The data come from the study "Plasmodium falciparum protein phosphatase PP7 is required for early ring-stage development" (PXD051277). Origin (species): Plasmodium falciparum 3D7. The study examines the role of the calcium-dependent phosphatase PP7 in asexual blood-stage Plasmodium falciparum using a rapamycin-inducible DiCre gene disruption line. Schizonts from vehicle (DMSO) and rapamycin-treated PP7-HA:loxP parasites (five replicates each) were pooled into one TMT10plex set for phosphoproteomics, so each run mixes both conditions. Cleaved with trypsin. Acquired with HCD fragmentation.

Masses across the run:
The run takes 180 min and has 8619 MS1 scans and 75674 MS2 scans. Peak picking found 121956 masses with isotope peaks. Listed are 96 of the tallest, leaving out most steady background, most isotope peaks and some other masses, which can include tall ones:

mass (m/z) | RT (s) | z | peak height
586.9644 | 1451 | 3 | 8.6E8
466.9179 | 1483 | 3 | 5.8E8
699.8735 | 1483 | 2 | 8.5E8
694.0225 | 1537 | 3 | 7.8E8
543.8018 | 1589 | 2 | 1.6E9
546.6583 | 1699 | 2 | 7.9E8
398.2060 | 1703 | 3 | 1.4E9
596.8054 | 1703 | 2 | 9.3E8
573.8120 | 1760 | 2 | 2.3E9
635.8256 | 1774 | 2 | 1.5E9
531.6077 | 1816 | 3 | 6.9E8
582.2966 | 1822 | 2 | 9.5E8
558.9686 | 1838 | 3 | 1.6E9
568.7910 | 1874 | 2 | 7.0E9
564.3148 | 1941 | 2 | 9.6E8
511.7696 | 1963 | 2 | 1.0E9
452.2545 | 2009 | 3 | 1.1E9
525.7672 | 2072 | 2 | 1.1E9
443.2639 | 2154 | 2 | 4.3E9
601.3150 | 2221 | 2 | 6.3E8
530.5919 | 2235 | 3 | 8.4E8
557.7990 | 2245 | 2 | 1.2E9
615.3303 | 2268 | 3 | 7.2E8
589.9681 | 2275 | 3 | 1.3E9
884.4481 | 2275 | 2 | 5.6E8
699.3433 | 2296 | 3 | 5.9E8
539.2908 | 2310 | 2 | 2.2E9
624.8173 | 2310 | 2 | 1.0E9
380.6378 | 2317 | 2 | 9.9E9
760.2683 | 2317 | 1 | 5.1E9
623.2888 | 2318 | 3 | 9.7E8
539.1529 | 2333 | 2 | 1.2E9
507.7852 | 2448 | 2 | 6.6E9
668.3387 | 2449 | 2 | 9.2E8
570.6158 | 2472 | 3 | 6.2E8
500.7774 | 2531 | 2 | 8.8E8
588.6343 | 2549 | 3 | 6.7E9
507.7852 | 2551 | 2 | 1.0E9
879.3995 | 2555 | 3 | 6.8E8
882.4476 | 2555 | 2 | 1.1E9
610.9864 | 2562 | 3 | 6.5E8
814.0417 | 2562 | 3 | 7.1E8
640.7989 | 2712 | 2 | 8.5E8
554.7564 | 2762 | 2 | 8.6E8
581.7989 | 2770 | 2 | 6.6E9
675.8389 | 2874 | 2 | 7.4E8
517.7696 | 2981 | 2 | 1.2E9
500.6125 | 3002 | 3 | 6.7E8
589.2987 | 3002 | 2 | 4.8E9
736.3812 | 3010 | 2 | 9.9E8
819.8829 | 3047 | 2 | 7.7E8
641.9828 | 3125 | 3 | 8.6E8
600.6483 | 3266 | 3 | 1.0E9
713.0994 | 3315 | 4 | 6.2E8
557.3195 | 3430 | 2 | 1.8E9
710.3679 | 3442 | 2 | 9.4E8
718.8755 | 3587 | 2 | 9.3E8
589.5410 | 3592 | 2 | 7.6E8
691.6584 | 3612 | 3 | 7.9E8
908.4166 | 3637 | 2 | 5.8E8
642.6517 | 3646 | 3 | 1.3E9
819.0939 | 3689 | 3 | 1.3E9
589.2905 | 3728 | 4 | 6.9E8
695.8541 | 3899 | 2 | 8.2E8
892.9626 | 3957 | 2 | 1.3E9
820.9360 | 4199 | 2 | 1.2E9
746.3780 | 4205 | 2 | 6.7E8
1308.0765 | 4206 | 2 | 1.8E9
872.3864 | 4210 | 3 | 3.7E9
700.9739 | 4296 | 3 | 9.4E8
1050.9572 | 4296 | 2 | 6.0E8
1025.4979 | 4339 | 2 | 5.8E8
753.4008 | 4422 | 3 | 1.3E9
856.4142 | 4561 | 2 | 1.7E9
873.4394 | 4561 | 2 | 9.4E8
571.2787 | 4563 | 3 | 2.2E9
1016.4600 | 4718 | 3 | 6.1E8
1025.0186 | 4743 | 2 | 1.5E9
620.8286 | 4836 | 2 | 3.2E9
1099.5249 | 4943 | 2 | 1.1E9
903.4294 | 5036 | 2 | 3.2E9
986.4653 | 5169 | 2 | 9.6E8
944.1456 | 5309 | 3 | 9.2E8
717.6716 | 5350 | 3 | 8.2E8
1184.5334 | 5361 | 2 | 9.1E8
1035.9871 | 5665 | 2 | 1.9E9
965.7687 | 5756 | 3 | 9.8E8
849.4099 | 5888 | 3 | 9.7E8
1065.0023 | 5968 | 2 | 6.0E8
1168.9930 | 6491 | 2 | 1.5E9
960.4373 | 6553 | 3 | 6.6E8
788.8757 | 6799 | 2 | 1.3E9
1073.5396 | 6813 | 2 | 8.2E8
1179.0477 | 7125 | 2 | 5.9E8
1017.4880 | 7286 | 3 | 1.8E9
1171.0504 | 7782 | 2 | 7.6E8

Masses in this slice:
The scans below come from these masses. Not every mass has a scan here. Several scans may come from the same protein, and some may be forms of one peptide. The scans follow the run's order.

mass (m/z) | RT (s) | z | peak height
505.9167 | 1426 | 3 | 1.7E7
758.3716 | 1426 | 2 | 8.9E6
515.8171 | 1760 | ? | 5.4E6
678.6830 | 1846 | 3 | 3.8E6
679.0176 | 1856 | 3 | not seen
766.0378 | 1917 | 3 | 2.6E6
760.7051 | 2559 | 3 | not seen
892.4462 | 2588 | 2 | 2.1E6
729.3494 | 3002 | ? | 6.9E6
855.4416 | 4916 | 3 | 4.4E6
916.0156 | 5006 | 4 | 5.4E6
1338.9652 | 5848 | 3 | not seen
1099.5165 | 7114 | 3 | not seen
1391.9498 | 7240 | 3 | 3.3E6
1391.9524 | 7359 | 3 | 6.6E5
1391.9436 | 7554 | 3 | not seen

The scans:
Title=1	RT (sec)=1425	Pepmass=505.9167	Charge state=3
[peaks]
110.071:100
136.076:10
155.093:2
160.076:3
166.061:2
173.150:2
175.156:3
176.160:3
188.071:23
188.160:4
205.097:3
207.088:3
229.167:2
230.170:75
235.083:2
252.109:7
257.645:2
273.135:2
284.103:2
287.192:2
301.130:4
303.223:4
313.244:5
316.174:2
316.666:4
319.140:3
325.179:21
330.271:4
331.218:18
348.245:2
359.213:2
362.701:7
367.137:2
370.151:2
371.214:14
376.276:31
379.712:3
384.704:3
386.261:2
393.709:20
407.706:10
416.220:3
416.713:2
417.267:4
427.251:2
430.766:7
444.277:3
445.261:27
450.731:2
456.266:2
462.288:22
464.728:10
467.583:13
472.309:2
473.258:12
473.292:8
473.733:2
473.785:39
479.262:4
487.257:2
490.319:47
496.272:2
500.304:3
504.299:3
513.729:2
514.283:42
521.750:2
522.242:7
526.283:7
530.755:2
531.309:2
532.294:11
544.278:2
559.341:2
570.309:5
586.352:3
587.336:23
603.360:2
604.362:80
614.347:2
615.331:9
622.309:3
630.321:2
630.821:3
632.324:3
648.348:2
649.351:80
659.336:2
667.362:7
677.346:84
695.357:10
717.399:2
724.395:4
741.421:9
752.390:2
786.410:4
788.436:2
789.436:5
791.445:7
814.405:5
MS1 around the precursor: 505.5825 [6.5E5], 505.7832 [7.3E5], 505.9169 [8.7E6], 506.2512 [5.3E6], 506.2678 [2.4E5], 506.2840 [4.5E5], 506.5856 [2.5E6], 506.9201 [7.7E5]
Ion assignments:
m/z 376.276: y1
m/z 490.319: y2
m/z 604.362: y3
m/z 741.421: y4
m/z 371.214: y4++
m/z 331.218: b1
m/z 445.261: b2
m/z 472.309: y2-H2O
m/z 473.292: y2-NH3
m/z 586.352: y3-H2O
m/z 587.336: y3-NH3
m/z 724.395: y4-NH3
m/z 362.701: y4-NH3++
m/z 487.257: y6-H3PO4++
m/z 544.278: y7-H3PO4++
m/z 427.251: b2-H2O
m/z 514.283: b3-H3PO4
m/z 677.346: b4-H3PO4
m/z 814.405: b5-H3PO4
m/z 407.706: b5-H3PO4++
m/z 464.728: b6-H3PO4++
m/z 521.750: b7-H3PO4++
m/z 303.223: a1
m/z 417.267: a2
m/z 473.258: parent-H3PO4+++
m/z 252.109: internal-HN
m/z 273.135: internal-YH-CO
m/z 301.130: internal-YH
m/z 110.071: immonium H
m/z 136.076: immonium Y
m/z 230.170: whole tag
Best match: [TMT6plex]-TNS[Phospho]YHNNK[TMT6plex]
Assignment confidence: high, 99%
Lower-ranked matches: -

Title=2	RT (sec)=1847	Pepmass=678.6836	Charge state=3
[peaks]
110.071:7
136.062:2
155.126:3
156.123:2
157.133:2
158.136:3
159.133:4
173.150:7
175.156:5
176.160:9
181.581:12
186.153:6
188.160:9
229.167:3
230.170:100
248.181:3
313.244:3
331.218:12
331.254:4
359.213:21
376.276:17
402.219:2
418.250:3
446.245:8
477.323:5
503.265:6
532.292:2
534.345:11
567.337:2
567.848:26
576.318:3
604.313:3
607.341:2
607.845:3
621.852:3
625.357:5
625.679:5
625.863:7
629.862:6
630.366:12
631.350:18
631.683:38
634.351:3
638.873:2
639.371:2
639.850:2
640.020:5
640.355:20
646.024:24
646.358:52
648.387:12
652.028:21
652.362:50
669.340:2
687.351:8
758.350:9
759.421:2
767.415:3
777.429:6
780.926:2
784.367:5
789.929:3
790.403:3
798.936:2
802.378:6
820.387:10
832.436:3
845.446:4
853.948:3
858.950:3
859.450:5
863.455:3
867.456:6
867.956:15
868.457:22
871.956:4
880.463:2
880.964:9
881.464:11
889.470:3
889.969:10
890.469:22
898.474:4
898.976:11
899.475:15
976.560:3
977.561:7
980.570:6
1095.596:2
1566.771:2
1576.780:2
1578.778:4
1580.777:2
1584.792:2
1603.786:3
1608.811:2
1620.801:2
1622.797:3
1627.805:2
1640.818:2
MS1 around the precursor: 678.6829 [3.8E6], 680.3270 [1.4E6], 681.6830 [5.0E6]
Ion assignments:
m/z 376.276: y1
m/z 477.323: y2
m/z 534.345: y3
m/z 648.387: y4
m/z 777.429: y5
m/z 567.848: y6++
m/z 625.357: y7++
m/z 359.213: b1
m/z 446.245: b2
m/z 503.265: b3
m/z 604.313: b4
m/z 759.421: y5-H2O
m/z 687.351: b5-H3PO4
m/z 802.378: b6-H3PO4
m/z 331.218: a1
m/z 418.250: a2
m/z 576.318: a4
m/z 646.024: parent-H3PO4+++
m/z 230.170: whole tag
m/z 625.863: y7++ 13C
m/z 646.358: parent-H3PO4+++ 13C
Best match: [TMT6plex]-ESGTT[Phospho]DK[TMT6plex]ENGTK[TMT6plex]
Assignment confidence: fairly high, 95%
Lower-ranked matches: -

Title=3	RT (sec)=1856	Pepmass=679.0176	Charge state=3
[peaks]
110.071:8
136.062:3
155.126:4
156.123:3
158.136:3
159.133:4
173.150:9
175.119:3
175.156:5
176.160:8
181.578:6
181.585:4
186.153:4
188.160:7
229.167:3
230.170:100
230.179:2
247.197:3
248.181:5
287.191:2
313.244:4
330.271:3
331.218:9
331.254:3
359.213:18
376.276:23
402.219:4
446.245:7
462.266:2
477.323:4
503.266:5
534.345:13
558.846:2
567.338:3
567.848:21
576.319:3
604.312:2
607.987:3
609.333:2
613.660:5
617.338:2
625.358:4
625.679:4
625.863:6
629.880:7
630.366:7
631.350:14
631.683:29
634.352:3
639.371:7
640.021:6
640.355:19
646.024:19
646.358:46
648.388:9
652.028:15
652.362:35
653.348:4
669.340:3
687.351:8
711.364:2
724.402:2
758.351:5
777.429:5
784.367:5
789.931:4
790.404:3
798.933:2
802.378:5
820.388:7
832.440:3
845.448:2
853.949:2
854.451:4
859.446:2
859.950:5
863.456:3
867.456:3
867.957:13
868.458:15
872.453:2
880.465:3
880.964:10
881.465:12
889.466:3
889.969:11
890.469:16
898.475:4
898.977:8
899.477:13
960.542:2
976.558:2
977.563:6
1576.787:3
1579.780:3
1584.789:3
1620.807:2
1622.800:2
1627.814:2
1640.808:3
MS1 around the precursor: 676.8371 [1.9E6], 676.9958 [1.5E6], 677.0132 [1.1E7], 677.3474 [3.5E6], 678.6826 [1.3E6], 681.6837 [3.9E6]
Ion assignments:
m/z 376.276: y1
m/z 477.323: y2
m/z 534.345: y3
m/z 648.388: y4
m/z 777.429: y5
m/z 567.848: y6++
m/z 625.358: y7++
m/z 359.213: b1
m/z 446.245: b2
m/z 503.266: b3
m/z 604.312: b4
m/z 558.846: y6-H2O++
m/z 687.351: b5-H3PO4
m/z 802.378: b6-H3PO4
m/z 331.218: a1
m/z 576.319: a4
m/z 646.024: parent-H3PO4+++
m/z 230.170: whole tag
m/z 625.863: y7++ 13C
m/z 646.358: parent-H3PO4+++ 13C
Best match: [TMT6plex]-ESGTT[Phospho]DK[TMT6plex]ENGTK[TMT6plex] at M+1
Assignment confidence: fairly high, 90%
Lower-ranked matches: [TMT6plex]-ESGT[Phospho]TDK[TMT6plex]ENGTK[TMT6plex] at M+1 (very low, 5%)
Localization is not certain.

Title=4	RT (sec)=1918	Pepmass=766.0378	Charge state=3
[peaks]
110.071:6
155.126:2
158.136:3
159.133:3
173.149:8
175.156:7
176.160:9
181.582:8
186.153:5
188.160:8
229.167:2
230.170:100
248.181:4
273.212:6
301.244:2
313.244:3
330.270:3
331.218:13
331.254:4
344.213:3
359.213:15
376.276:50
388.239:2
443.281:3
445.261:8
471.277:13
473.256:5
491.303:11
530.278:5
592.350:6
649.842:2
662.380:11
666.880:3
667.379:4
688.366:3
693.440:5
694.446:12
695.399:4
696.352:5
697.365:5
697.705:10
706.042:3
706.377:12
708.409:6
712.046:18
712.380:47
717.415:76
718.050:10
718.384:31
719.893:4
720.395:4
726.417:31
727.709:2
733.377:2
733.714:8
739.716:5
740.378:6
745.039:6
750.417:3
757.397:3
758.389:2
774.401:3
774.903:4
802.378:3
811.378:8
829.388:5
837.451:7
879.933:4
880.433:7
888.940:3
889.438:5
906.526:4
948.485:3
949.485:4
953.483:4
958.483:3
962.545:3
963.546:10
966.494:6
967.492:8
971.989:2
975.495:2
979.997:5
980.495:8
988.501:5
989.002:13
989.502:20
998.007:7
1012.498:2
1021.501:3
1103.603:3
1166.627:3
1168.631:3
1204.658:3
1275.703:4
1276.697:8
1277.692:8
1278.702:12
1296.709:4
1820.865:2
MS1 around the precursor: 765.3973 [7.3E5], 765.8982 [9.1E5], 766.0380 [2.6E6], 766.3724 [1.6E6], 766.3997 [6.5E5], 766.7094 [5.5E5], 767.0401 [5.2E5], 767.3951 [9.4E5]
Ion assignments:
m/z 376.276: y1
m/z 491.303: y2
m/z 592.350: y3
m/z 750.417: y5
m/z 837.451: y6
m/z 966.494: y7
m/z 662.380: y8++
m/z 719.893: y9++
m/z 359.213: b1
m/z 473.256: b2
m/z 530.278: b3
m/z 948.485: y7-H2O
m/z 331.218: a1
m/z 445.261: a2
m/z 733.377: parent-H3PO4+++
m/z 230.170: whole tag
m/z 720.395: y9++ 13C
m/z 949.485: y7-H2O 13C
Best match: [TMT6plex]-ENGM[Oxidation]T[Phospho]DK[TMT6plex]ESGTTDK[TMT6plex]
Assignment confidence: high, 99%
Lower-ranked matches: -

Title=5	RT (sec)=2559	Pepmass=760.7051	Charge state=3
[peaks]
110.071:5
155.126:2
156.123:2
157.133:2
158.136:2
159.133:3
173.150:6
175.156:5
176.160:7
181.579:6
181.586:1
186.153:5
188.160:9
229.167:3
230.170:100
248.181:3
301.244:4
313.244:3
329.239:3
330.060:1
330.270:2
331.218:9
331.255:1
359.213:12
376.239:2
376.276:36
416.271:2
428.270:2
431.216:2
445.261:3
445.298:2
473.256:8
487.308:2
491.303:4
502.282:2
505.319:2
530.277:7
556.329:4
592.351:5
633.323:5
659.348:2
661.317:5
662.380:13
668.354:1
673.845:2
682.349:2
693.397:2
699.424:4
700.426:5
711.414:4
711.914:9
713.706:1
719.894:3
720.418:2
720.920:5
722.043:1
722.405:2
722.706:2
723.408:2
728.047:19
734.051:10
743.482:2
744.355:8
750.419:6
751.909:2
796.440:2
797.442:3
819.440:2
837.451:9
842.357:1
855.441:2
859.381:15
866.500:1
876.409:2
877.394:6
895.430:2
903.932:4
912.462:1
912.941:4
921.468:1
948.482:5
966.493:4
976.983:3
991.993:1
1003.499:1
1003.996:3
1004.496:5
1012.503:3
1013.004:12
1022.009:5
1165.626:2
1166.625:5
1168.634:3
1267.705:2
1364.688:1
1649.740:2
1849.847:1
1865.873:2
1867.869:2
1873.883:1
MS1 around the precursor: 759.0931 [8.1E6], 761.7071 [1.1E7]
Compared with scan 4, this peptide measures about 16.00 Da lighter. Recurring here: scan 4's y1, y2, y3, y5, y6, y7, y8++ and y9++.
Ion assignments:
m/z 376.276: y1
m/z 491.303: y2
m/z 592.351: y3
m/z 693.397: y4
m/z 750.419: y5
m/z 837.451: y6
m/z 966.493: y7
m/z 662.380: y8++
m/z 719.894: y9++
m/z 359.213: b1
m/z 473.256: b2
m/z 530.277: b3
m/z 661.317: b4
m/z 819.440: y6-H2O
m/z 948.482: y7-H2O
m/z 855.441: y12-H3PO4++
m/z 895.430: y12-H2O++
m/z 912.462: y13-H3PO4++
m/z 744.355: b5-H3PO4
m/z 859.381: b6-H3PO4
m/z 903.932: b13-H3PO4++
m/z 331.218: a1
m/z 445.261: a2
m/z 502.282: a3
m/z 633.323: a4
m/z 728.047: parent-H3PO4+++
m/z 230.170: whole tag
Best match: [TMT6plex]-ENGMT[Phospho]DK[TMT6plex]ESGTTDK[TMT6plex]
Assignment confidence: high, 99%
Lower-ranked matches: -

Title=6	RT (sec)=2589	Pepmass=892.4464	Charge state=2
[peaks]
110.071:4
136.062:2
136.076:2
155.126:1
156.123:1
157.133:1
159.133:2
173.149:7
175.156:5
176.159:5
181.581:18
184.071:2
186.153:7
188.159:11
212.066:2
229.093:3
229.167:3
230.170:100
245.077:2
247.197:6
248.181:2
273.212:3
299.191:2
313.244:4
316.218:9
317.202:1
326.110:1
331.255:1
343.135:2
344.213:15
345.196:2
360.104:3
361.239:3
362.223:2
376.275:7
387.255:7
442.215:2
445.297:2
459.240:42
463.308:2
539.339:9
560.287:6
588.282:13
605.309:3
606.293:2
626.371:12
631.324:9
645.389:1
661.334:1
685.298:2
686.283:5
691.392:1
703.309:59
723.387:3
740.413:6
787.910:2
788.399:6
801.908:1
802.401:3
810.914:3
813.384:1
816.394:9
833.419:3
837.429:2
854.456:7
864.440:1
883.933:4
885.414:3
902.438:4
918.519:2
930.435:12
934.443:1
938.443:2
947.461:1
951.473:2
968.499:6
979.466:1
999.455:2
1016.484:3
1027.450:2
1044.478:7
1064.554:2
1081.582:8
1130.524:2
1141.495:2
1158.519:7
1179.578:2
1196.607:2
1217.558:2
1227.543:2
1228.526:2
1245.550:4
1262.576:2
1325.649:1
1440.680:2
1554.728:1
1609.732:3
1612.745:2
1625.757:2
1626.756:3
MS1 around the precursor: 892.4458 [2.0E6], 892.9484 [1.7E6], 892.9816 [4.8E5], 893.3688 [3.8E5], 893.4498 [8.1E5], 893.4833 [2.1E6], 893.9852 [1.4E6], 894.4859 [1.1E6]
Ion assignments:
m/z 539.339: y2
m/z 626.371: y3
m/z 740.413: y4
m/z 854.456: y5
m/z 968.499: y6
m/z 1081.582: y7
m/z 1196.607: y8
m/z 1325.649: y9
m/z 1440.680: y10
m/z 344.213: b1
m/z 459.240: b2
m/z 588.282: b3
m/z 703.309: b4
m/z 816.394: b5
m/z 930.435: b6
m/z 1044.478: b7
m/z 1158.519: b8
m/z 1245.550: b9
m/z 801.908: b10++
m/z 723.387: y4-NH3
m/z 837.429: y5-NH3
m/z 951.473: y6-NH3
m/z 1064.554: y7-NH3
m/z 1179.578: y8-NH3
m/z 442.215: b2-NH3
m/z 685.298: b4-H2O
m/z 686.283: b4-NH3
m/z 1027.450: b7-NH3
m/z 1141.495: b8-NH3
m/z 1227.543: b9-H2O
m/z 1228.526: b9-NH3
m/z 316.218: a1
m/z 560.287: a3
m/z 788.399: a5
m/z 902.438: a6
m/z 1016.484: a7
m/z 1130.524: a8
m/z 1217.558: a9
m/z 883.933: parent-NH3++
m/z 229.093: internal-NN
m/z 245.077: internal-DE
m/z 343.135: internal-NNN
m/z 360.104: internal-DED
m/z 445.297: internal-SK[TMT6plex]
m/z 136.076: immonium Y
m/z 230.170: whole tag
Best match: [TMT6plex]-NDEDLNNNSK[TMT6plex]Y
Assignment confidence: high, 99%
Lower-ranked matches: -

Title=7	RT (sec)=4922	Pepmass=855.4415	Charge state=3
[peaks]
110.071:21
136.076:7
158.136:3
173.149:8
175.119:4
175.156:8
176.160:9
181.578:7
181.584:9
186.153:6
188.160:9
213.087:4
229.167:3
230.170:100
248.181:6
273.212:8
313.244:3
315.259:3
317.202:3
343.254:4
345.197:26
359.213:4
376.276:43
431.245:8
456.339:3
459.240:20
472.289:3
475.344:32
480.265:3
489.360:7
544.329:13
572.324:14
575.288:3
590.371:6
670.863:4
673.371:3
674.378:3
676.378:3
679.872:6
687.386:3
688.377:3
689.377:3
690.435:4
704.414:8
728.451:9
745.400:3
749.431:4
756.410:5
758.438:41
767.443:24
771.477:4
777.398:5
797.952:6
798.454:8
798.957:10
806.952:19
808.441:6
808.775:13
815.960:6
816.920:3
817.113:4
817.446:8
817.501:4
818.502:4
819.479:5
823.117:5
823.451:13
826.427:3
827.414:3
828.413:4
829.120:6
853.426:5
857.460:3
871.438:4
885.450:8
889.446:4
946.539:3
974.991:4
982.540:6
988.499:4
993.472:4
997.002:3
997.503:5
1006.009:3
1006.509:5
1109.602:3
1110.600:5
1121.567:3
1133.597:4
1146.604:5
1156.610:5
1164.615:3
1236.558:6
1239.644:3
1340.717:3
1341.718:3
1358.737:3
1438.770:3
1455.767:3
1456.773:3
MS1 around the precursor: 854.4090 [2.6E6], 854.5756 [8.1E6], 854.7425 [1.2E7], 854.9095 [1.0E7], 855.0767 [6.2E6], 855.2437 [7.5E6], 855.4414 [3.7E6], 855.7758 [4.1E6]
Ion assignments:
m/z 376.276: y1
m/z 475.344: y2
m/z 590.371: y3
m/z 704.414: y4
m/z 817.501: y5
m/z 946.539: y6
m/z 997.002: y12++
m/z 345.197: b1
m/z 459.240: b2
m/z 572.324: b3
m/z 673.371: b4
m/z 889.446: b6
m/z 688.377: b8++
m/z 687.386: y4-NH3
m/z 756.410: b5-H2O
m/z 871.438: b6-H2O
m/z 317.202: a1
m/z 431.245: a2
m/z 544.329: a3
m/z 136.076: immonium Y
m/z 230.170: whole tag
m/z 997.503: y12++ 13C
Best match: [TMT6plex]-DNITTDK[TMT6plex]EY[Phospho]EINDVK[TMT6plex]
Assignment confidence: medium, 70%
Lower-ranked matches: [TMT6plex]-DNITT[Phospho]DK[TMT6plex]EYEINDVK[TMT6plex] (very low, 25%)
Localization is not certain.

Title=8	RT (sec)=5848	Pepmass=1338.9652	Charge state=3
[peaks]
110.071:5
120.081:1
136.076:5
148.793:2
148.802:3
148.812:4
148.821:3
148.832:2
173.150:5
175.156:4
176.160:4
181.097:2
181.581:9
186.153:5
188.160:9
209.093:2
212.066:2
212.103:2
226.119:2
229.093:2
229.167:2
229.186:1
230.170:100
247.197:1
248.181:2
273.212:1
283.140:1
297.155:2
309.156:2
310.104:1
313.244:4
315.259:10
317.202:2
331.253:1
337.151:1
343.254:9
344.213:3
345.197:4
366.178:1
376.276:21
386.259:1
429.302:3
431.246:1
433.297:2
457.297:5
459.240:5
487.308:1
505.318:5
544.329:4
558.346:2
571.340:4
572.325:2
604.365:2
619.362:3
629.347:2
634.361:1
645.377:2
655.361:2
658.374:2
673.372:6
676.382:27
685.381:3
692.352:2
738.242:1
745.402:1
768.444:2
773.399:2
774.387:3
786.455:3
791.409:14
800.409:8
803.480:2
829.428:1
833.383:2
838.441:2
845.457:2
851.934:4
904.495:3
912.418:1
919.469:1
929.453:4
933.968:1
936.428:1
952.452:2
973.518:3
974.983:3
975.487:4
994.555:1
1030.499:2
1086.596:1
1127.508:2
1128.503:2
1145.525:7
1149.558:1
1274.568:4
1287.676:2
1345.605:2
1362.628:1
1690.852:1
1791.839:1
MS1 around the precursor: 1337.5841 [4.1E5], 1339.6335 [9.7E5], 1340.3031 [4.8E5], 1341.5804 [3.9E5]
Ion assignments:
m/z 376.276: y1
m/z 505.318: y2
m/z 619.362: y3
m/z 676.382: y4
m/z 791.409: y5
m/z 904.495: y6
m/z 343.254: b1
m/z 457.297: b2
m/z 571.340: b3
m/z 685.381: b4
m/z 800.409: b5
m/z 929.453: b6
m/z 1030.499: b7
m/z 1145.525: b8
m/z 1274.568: b9
m/z 1345.605: b10
m/z 851.934: b11++
m/z 487.308: y2-H2O
m/z 658.374: y4-H2O
m/z 773.399: y5-H2O
m/z 774.387: y5-NH3
m/z 973.518: y7-H3PO4
m/z 1086.596: y8-H3PO4
m/z 1287.676: y10-H3PO4
m/z 1127.508: b8-H2O
m/z 1128.503: b8-NH3
m/z 974.983: b13-H2O++
m/z 315.259: a1
m/z 429.302: a2
m/z 283.140: internal-PQG
m/z 558.346: internal-EAK[TMT6plex]
m/z 673.372: internal-DEAK[TMT6plex]
m/z 136.076: immonium Y
m/z 230.170: whole tag
m/z 975.487: b13-H2O++ 13C
Best match: [TMT6plex]-INNNDETDEAK[TMT6plex]YTPQGS[Phospho]TISNIS[Phospho]IN[Deamidated]GNEK[TMT6plex]
Assignment confidence: fairly high, 90%
Lower-ranked matches: -

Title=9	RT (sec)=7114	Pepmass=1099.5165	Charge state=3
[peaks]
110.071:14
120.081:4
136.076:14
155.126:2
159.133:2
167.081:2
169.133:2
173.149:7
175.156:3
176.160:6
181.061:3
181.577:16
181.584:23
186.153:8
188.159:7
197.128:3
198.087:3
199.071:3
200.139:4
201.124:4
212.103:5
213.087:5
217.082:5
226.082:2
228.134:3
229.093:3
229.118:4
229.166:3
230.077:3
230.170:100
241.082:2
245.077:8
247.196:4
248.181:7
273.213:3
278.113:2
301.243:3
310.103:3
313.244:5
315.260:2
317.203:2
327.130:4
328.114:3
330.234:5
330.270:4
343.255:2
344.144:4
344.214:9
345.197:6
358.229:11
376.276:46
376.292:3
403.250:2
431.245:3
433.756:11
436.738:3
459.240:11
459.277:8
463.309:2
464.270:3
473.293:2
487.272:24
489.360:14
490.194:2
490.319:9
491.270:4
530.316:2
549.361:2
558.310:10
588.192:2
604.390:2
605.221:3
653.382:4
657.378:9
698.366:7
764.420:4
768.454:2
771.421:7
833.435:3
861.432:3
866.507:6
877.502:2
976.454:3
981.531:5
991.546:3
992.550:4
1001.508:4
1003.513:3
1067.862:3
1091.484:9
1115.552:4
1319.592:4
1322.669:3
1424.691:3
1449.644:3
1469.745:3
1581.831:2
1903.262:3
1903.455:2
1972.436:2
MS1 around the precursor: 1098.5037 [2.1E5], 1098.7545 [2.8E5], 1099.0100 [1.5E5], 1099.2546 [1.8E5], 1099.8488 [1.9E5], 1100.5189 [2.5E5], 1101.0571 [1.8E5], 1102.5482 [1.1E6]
Ion assignments:
m/z 376.276: y1
m/z 489.360: y2
m/z 604.390: y3
m/z 764.420: y4
m/z 877.502: y5
m/z 991.546: y6
m/z 344.214: b1
m/z 459.240: b2
m/z 558.310: b3
m/z 657.378: b4
m/z 771.421: b5
m/z 1001.508: b7
m/z 1115.552: b8
m/z 487.272: y6-H2O++
m/z 431.245: a2
m/z 530.316: a3
m/z 136.076: immonium Y
m/z 230.170: whole tag
m/z 992.550: y6 13C
Best match: [TMT6plex]-NDVVNTENTTAESEYT[Phospho]DINLC[Carbamidomethyl]DIK[TMT6plex]
Assignment confidence: very low, 25%
Lower-ranked matches: [TMT6plex]-NDVVNTENTTAES[Phospho]EYTDINLC[Carbamidomethyl]DIK[TMT6plex] (very low, 20%); [TMT6plex]-NDVVNTENTTAESEY[Phospho]TDINLC[Carbamidomethyl]DIK[TMT6plex] (very low, 15%); [TMT6plex]-NDVVNTENTT[Phospho]AESEYTDINLC[Carbamidomethyl]DIK[TMT6plex] (very low, 15%)
Localization is not certain.

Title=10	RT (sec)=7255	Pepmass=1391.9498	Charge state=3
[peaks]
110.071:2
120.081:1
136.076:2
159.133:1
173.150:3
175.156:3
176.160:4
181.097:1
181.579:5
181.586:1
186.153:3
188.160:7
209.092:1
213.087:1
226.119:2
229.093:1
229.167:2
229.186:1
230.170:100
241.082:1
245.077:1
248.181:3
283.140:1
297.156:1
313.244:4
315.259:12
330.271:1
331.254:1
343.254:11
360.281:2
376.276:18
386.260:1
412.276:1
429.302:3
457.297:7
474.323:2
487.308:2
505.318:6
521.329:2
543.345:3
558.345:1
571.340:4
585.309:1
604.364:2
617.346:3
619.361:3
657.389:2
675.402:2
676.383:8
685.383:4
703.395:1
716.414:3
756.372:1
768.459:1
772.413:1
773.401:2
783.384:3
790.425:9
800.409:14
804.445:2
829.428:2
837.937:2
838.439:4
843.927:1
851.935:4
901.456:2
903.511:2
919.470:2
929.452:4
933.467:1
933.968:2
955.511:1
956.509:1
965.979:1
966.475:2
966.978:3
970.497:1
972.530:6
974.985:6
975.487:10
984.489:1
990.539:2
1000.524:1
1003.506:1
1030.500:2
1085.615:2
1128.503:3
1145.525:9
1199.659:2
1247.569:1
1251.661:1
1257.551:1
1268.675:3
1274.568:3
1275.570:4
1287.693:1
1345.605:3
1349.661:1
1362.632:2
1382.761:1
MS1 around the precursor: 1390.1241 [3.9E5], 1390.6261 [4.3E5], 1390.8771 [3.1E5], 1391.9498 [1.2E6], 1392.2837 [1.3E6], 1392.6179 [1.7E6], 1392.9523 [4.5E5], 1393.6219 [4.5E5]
Ion assignments:
m/z 376.276: y1
m/z 505.318: y2
m/z 619.361: y3
m/z 676.383: y4
m/z 790.425: y5
m/z 903.511: y6
m/z 343.254: b1
m/z 457.297: b2
m/z 571.340: b3
m/z 685.383: b4
m/z 800.409: b5
m/z 929.452: b6
m/z 1030.500: b7
m/z 1145.525: b8
m/z 1274.568: b9
m/z 1345.605: b10
m/z 851.935: b11++
m/z 933.467: b12++
m/z 487.308: y2-H2O
m/z 772.413: y5-H2O
m/z 773.401: y5-NH3
m/z 972.530: y7-H3PO4
m/z 1085.615: y8-H3PO4
m/z 1199.659: y9-H3PO4
m/z 783.384: b5-NH3
m/z 1128.503: b8-NH3
m/z 1257.551: b9-NH3
m/z 974.985: b13-H3PO4++
m/z 315.259: a1
m/z 429.302: a2
m/z 543.345: a3
m/z 657.389: a4
m/z 901.456: a6
m/z 226.119: internal-PQ
m/z 229.093: internal-NN
m/z 245.077: internal-DE
m/z 283.140: internal-PQG
m/z 521.329: internal-K[TMT6plex]Y
m/z 558.345: internal-EAK[TMT6plex]
m/z 136.076: immonium Y
m/z 230.170: whole tag
m/z 933.968: b12++ 13C
m/z 975.487: b13-H3PO4++ 13C
m/z 1275.570: b9 13C
Best match: [TMT6plex]-INNNDETDEAK[TMT6plex]YT[Phospho]PQGS[Phospho]TIS[Phospho]NIS[Phospho]INGNEK[TMT6plex]
Assignment confidence: low, 40%
Lower-ranked matches: [TMT6plex]-INNNDETDEAK[TMT6plex]YT[Phospho]PQGST[Phospho]IS[Phospho]NIS[Phospho]INGNEK[TMT6plex] (very low, 25%); [TMT6plex]-INNNDETDEAK[TMT6plex]YT[Phospho]PQGS[Phospho]T[Phospho]ISNIS[Phospho]INGNEK[TMT6plex] (very low, 20%)
Localization is not certain.

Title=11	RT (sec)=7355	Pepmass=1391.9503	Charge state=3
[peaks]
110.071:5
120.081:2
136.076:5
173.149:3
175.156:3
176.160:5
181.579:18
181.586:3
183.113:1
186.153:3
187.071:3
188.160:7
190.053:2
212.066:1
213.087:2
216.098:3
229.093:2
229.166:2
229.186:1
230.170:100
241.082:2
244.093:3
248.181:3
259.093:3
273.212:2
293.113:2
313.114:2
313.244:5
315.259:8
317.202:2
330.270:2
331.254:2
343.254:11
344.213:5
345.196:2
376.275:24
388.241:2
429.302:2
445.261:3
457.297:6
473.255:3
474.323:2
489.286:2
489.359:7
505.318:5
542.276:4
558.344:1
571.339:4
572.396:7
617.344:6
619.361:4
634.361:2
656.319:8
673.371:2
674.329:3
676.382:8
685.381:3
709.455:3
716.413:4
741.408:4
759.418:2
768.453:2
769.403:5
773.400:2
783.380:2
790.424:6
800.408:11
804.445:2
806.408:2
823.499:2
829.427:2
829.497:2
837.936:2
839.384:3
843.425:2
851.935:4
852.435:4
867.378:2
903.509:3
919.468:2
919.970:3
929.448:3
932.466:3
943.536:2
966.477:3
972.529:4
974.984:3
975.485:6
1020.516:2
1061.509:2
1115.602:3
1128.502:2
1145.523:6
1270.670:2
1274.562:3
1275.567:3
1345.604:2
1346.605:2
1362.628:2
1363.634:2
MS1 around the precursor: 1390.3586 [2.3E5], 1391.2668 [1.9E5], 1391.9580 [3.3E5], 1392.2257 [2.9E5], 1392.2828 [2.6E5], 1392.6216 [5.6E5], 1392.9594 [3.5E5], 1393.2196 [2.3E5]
Ion assignments:
m/z 376.275: y1
m/z 505.318: y2
m/z 619.361: y3
m/z 676.382: y4
m/z 790.424: y5
m/z 903.509: y6
m/z 343.254: b1
m/z 457.297: b2
m/z 571.339: b3
m/z 685.381: b4
m/z 800.408: b5
m/z 929.448: b6
m/z 1145.523: b8
m/z 1274.562: b9
m/z 1345.604: b10
m/z 851.935: b11++
m/z 773.400: y5-NH3
m/z 972.529: y7-H3PO4
m/z 783.380: b5-NH3
m/z 1128.502: b8-NH3
m/z 843.425: b11-NH3++
m/z 974.984: b13-H3PO4++
m/z 1346.605: b19-H3PO4++
m/z 315.259: a1
m/z 429.302: a2
m/z 558.344: internal-EAK[TMT6plex]
m/z 673.371: internal-DEAK[TMT6plex]
m/z 136.076: immonium Y
m/z 230.170: whole tag
m/z 852.435: b11++ 13C
m/z 975.485: b13-H3PO4++ 13C
m/z 1275.567: b9 13C
Best match: [TMT6plex]-INNNDETDEAK[TMT6plex]YT[Phospho]PQGS[Phospho]T[Phospho]ISNIS[Phospho]INGNEK[TMT6plex]
Assignment confidence: very low, 20%
Lower-ranked matches: [TMT6plex]-INNNDETDEAK[TMT6plex]YT[Phospho]PQGS[Phospho]TIS[Phospho]NIS[Phospho]INGNEK[TMT6plex] (very low, 20%); [TMT6plex]-INNNDETDEAK[TMT6plex]Y[Phospho]T[Phospho]PQGS[Phospho]TISNIS[Phospho]INGNEK[TMT6plex] (very low, 15%); [TMT6plex]-INNNDETDEAK[TMT6plex]YT[Phospho]PQGST[Phospho]IS[Phospho]NIS[Phospho]INGNEK[TMT6plex] (very low, 10%)
Localization is not certain.

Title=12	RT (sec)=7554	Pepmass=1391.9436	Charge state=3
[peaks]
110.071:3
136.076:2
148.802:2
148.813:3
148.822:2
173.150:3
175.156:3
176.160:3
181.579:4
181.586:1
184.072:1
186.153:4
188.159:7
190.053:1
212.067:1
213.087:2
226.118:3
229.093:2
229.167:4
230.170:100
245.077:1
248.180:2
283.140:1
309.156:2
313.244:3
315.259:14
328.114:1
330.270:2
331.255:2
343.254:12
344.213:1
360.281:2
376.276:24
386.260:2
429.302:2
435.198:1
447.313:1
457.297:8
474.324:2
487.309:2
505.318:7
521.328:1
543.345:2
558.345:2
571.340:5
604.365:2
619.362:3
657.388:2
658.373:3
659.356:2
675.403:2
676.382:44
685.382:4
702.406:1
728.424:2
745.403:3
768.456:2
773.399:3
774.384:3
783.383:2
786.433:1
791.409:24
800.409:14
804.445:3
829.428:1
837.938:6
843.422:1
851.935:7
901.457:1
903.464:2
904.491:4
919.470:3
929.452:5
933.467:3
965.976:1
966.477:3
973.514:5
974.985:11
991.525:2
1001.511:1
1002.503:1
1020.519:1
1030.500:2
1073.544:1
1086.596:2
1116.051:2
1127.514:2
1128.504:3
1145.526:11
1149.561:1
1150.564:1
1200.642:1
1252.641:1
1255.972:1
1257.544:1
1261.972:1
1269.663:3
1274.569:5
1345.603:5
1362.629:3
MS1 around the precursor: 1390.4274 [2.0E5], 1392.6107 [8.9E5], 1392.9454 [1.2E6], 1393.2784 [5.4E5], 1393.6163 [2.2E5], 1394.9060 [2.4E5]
Against scan 8, this peptide measures about 158.94 Da heavier. The peaks in common include scan 8's b8, b9, b10, b11++, y1, y2, y3 and y4.
Ion assignments:
m/z 376.276: y1
m/z 505.318: y2
m/z 619.362: y3
m/z 676.382: y4
m/z 343.254: b1
m/z 457.297: b2
m/z 571.340: b3
m/z 685.382: b4
m/z 800.409: b5
m/z 929.452: b6
m/z 1030.500: b7
m/z 1145.526: b8
m/z 1274.569: b9
m/z 1345.603: b10
m/z 851.935: b11++
m/z 933.467: b12++
m/z 487.309: y2-H2O
m/z 658.373: y4-H2O
m/z 659.356: y4-NH3
m/z 773.399: y5-NH3
m/z 973.514: y7-NH3
m/z 1086.596: y8-NH3
m/z 1200.642: y9-NH3
m/z 783.383: b5-NH3
m/z 1127.514: b8-H2O
m/z 1128.504: b8-NH3
m/z 1257.544: b9-NH3
m/z 843.422: b11-NH3++
m/z 974.985: b13-H3PO4++
m/z 1116.051: b16-H3PO4++
m/z 315.259: a1
m/z 429.302: a2
m/z 543.345: a3
m/z 657.388: a4
m/z 901.457: a6
m/z 1002.503: a7
m/z 226.118: internal-PQ
m/z 229.093: internal-NN
m/z 245.077: internal-DE
m/z 283.140: internal-PQG
m/z 521.328: internal-K[TMT6plex]Y
m/z 558.345: internal-EAK[TMT6plex]
m/z 136.076: immonium Y
m/z 230.170: whole tag
Best match: [TMT6plex]-INNNDETDEAK[TMT6plex]YT[Phospho]PQGS[Phospho]T[Phospho]IS[Phospho]NISINGNEK[TMT6plex]
Assignment confidence: low, 60%
Lower-ranked matches: [TMT6plex]-INNNDETDEAK[TMT6plex]YT[Phospho]PQGS[Phospho]TIS[Phospho]NIS[Phospho]INGNEK[TMT6plex] (very low, 15%); [TMT6plex]-INNNDETDEAK[TMT6plex]YT[Phospho]PQGST[Phospho]IS[Phospho]NIS[Phospho]INGNEK[TMT6plex] (very low, 10%); [TMT6plex]-INNNDETDEAK[TMT6plex]YT[Phospho]PQGS[Phospho]T[Phospho]ISNIS[Phospho]INGNEK[TMT6plex] (very low, 10%)
Localization is not certain.

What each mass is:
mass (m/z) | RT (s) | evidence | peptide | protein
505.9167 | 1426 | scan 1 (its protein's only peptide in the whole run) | [TMT6plex]-TNS[Phospho]YHNNK[TMT6plex] | Uncharacterized protein (C0H548) (rests on one peptide)
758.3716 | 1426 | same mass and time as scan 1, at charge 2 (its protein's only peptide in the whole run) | [TMT6plex]-TNS[Phospho]YHNNK[TMT6plex] | Uncharacterized protein (C0H548) (rests on one peptide)
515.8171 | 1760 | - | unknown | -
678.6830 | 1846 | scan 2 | [TMT6plex]-ESGTT[Phospho]DK[TMT6plex]ENGTK[TMT6plex] | Uncharacterized protein (Q8I5J4)
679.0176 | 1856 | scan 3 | [TMT6plex]-ESGTT[Phospho]DK[TMT6plex]ENGTK[TMT6plex] at M+1 (site uncertain) | Uncharacterized protein (Q8I5J4)
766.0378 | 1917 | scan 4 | [TMT6plex]-ENGM[Oxidation]T[Phospho]DK[TMT6plex]ESGTTDK[TMT6plex] | Uncharacterized protein (Q8I5J4)
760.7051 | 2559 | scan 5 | [TMT6plex]-ENGMT[Phospho]DK[TMT6plex]ESGTTDK[TMT6plex] | Uncharacterized protein (Q8I5J4)
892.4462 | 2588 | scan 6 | [TMT6plex]-NDEDLNNNSK[TMT6plex]Y | Uncharacterized protein (Q8I5J4)
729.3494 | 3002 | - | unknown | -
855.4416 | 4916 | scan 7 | [TMT6plex]-DNITTDK[TMT6plex]EY[Phospho]EINDVK[TMT6plex] (site uncertain) | Uncharacterized protein (Q8I5J4)
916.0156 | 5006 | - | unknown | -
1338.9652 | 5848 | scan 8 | [TMT6plex]-INNNDETDEAK[TMT6plex]YTPQGS[Phospho]TISNIS[Phospho]IN[Deamidated]GNEK[TMT6plex] | Uncharacterized protein (Q8I5J4)
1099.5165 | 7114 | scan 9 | [TMT6plex]-NDVVNTENTTAESEYT[Phospho]DINLC[Carbamidomethyl]DIK[TMT6plex] (site uncertain) | Uncharacterized protein (Q8I5J4)
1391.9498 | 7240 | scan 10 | [TMT6plex]-INNNDETDEAK[TMT6plex]YT[Phospho]PQGS[Phospho]TIS[Phospho]NIS[Phospho]INGNEK[TMT6plex] (site uncertain) | Uncharacterized protein (Q8I5J4)
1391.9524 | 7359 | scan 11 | [TMT6plex]-INNNDETDEAK[TMT6plex]YT[Phospho]PQGS[Phospho]T[Phospho]ISNIS[Phospho]INGNEK[TMT6plex] (only a guess) | Uncharacterized protein (Q8I5J4), if the peptide is right
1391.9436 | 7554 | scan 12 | [TMT6plex]-INNNDETDEAK[TMT6plex]YT[Phospho]PQGS[Phospho]T[Phospho]IS[Phospho]NISINGNEK[TMT6plex] (site uncertain) | Uncharacterized protein (Q8I5J4)

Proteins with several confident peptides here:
- Scans 2, 3, 4, 5, 6, 7, 8, 9, 10 and 12: 6 peptides of Uncharacterized protein (PF3D7_1221900, Q8I5J4). These scans cover residues 353-366, 374-385, 395-409, 457-485, 538-561 and 849-859 of its 859 residues. Scan 11 may belong here too.